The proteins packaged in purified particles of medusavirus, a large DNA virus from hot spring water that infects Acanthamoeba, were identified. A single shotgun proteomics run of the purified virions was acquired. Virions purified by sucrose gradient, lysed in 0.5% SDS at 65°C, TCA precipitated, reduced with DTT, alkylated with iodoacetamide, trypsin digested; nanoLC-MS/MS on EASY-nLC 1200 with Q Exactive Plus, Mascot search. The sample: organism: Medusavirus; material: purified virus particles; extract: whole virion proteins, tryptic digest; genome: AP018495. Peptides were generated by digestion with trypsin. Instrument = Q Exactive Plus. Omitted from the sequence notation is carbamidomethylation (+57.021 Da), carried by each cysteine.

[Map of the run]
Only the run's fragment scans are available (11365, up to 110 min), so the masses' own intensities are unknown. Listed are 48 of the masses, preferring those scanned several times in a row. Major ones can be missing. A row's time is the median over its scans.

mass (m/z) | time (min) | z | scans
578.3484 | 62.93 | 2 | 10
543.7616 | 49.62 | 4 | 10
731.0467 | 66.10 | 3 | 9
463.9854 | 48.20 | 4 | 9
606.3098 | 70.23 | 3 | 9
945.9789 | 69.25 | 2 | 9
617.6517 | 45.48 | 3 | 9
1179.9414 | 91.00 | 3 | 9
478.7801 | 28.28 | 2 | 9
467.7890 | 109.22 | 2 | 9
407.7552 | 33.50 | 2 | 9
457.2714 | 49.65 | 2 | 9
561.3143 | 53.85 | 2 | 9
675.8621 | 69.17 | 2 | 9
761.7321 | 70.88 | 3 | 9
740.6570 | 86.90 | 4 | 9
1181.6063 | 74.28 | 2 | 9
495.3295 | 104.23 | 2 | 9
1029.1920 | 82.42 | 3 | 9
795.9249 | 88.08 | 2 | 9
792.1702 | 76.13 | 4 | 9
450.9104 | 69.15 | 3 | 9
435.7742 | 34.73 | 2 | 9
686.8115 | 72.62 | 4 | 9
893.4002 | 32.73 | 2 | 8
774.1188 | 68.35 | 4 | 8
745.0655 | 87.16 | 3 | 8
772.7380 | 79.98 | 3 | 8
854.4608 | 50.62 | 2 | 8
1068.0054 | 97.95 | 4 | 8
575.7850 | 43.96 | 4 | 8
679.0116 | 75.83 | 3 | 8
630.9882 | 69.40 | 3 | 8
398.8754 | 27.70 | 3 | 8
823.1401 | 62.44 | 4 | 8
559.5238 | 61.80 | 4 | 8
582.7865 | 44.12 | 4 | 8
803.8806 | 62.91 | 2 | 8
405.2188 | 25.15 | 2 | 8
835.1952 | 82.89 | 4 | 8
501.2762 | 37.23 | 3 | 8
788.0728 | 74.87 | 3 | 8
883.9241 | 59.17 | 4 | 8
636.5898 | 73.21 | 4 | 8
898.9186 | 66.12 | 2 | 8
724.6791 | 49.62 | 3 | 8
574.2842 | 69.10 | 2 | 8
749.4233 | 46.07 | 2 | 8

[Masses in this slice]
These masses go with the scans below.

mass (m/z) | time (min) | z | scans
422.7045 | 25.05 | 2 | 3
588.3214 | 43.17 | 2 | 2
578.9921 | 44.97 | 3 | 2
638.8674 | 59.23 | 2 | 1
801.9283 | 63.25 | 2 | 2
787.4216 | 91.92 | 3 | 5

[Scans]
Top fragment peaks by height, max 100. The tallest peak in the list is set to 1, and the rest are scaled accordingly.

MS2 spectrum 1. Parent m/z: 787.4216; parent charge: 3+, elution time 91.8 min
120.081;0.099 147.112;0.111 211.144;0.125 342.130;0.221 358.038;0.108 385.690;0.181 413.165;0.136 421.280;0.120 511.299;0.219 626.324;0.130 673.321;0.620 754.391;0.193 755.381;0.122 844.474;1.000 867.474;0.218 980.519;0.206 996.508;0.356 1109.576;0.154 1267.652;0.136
Plausible peptides:
- FPEDALPPILSALEIQDHNIK	99%
Peaks accounted for: 120.08 immonium F; 147.11 y1+; 211.14 int LP; 342.13 int PED; 413.17 int PEDA; 421.28 int LPPI; 511.30 y4+; 626.32 y5+; 673.32 b6+; 754.39 y6+; 844.47 y15++; 867.47 y7+; 980.52 b9+; 996.51 y8+; 1109.58 y9+; 1267.65 y11+

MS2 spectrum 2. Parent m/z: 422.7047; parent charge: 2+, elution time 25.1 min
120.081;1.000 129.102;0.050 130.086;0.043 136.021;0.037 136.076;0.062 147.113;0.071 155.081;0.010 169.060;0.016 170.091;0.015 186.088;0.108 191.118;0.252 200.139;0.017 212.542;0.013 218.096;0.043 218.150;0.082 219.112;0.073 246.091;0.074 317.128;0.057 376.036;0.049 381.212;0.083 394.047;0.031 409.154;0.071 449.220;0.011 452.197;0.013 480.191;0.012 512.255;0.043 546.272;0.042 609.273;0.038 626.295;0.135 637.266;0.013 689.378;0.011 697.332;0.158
Plausible peptides:
- FANMYAK	99%
Peaks accounted for: 120.08 immonium F; 129.10 y1-H2O+; 130.09 y1-NH3+; 136.08 immonium Y; 147.11 y1+; 186.09 int AN; 191.12 a2+; 200.14 y2-H2O+; 218.10 int NM-CO; 218.15 y2+; 219.11 b2+; 246.09 int NM; 317.13 int ANM; 381.21 y3+; 409.15 int NMY; 480.19 int ANMY; 512.26 y4+; 609.27 y5-NH3+; 626.30 y5+; 697.33 y6+

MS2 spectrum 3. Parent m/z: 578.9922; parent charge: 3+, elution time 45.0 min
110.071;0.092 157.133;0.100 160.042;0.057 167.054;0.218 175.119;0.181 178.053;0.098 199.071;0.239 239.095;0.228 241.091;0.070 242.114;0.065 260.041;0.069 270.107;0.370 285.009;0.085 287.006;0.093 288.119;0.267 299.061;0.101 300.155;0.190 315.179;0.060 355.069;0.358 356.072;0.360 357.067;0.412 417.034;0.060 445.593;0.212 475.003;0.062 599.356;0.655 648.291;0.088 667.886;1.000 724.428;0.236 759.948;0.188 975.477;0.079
Plausible peptides:
- (+42.01)-SSALHSARPLANTVIR	90%
Peaks accounted for: 110.07 immonium H; 175.12 y1+; 199.07 b2-H2O+; 270.11 b3-H2O+; 288.12 b3+; 315.18 int SAR; 599.36 y11++; 667.89 y12++; 724.43 y13++; 759.95 y14++

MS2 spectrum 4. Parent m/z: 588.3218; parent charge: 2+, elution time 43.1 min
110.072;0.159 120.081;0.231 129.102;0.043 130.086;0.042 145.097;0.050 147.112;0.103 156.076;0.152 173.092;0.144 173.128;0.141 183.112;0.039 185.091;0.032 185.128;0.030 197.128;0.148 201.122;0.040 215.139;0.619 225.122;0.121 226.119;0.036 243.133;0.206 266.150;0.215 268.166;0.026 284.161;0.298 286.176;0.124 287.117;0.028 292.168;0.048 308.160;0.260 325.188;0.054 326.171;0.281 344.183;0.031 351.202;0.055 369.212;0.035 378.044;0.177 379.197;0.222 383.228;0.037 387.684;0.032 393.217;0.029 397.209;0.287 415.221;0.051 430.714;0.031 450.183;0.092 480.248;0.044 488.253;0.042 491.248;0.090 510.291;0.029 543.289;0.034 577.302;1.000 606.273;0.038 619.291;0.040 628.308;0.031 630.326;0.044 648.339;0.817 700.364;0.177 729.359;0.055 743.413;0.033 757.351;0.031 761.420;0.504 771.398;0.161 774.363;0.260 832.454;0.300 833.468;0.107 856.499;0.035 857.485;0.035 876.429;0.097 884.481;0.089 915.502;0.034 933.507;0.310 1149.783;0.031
Plausible peptides:
- ELTALVPSSMK	99%
Peaks accounted for: 129.10 y1-H2O+; 130.09 y1-NH3+; 145.10 int TA-CO; 147.11 y1+; 173.09 int TA; 185.09 int PS; 185.13 int AL; 197.13 int VP; 215.14 a2+; 225.12 b2-H2O+; 243.13 b2+; 266.15 int VPS-H2O; 268.17 int LTA-H2O; 284.16 int VPS; 286.18 int LTA; 326.17 b3-H2O+; 344.18 b3+; 397.21 b4-H2O+; 415.22 b4+; 510.29 b5-H2O+; 630.33 y6-H2O+; 648.34 y6+; 743.41 y7-H2O+; 761.42 y7+; 832.45 y8+; 915.50 y9-H2O+; 933.51 y9+

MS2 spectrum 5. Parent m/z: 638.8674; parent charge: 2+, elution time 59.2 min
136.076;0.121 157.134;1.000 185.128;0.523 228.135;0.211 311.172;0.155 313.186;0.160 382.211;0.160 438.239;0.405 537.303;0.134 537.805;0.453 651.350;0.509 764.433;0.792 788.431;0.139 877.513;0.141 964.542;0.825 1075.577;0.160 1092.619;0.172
Plausible peptides:
- ALQSILNVGYAK	99%
Peaks accounted for: 136.08 immonium Y; 157.13 a2+; 185.13 b2+; 228.14 int LN; 313.19 b3+; 382.21 b4-H2O+; 438.24 y4+; 537.30 y5+; 537.81 y10-H2O++; 651.35 y6+; 764.43 y7+; 877.51 y8+; 964.54 y9+; 1075.58 y10-NH3+; 1092.62 y10+

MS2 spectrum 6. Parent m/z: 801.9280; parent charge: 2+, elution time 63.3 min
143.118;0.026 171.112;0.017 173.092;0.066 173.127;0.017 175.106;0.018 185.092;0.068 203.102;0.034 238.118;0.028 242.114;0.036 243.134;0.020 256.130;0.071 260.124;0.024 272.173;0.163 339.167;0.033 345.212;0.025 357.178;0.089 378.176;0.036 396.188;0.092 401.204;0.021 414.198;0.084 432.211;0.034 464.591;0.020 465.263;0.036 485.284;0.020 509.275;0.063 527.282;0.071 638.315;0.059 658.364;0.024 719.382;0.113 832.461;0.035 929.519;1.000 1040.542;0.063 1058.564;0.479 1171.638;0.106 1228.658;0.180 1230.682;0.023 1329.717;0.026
Plausible peptides:
- ATTTGIEPISFNVPR	99%
Peaks accounted for: 143.12 int GI-CO; 171.11 int GI; 173.09 b2+; 175.11 int TT-CO; 185.09 int TT-H2O; 203.10 int TT; 242.11 int TTG-H2O; 243.13 int IE; 256.13 b3-H2O+; 260.12 int TTG; 272.17 y2+; 357.18 b4-H2O+; 401.20 int TGIE; 414.20 b5-H2O+; 432.21 b5+; 465.26 y8++; 485.28 y4+; 527.28 b6-H2O+; 719.38 y6+; 832.46 y7+; 929.52 y8+; 1040.54 y9-H2O+; 1058.56 y9+; 1171.64 y10+; 1228.66 y11+; 1329.72 y12+

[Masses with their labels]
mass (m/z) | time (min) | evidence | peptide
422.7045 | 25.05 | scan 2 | FANMYAK
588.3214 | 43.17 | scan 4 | ELTALVPSSMK
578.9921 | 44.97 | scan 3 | (+42.01)-SSALHSARPLANTVIR
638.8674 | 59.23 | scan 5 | ALQSILNVGYAK
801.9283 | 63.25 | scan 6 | ATTTGIEPISFNVPR
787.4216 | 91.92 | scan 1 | FPEDALPPILSALEIQDHNIK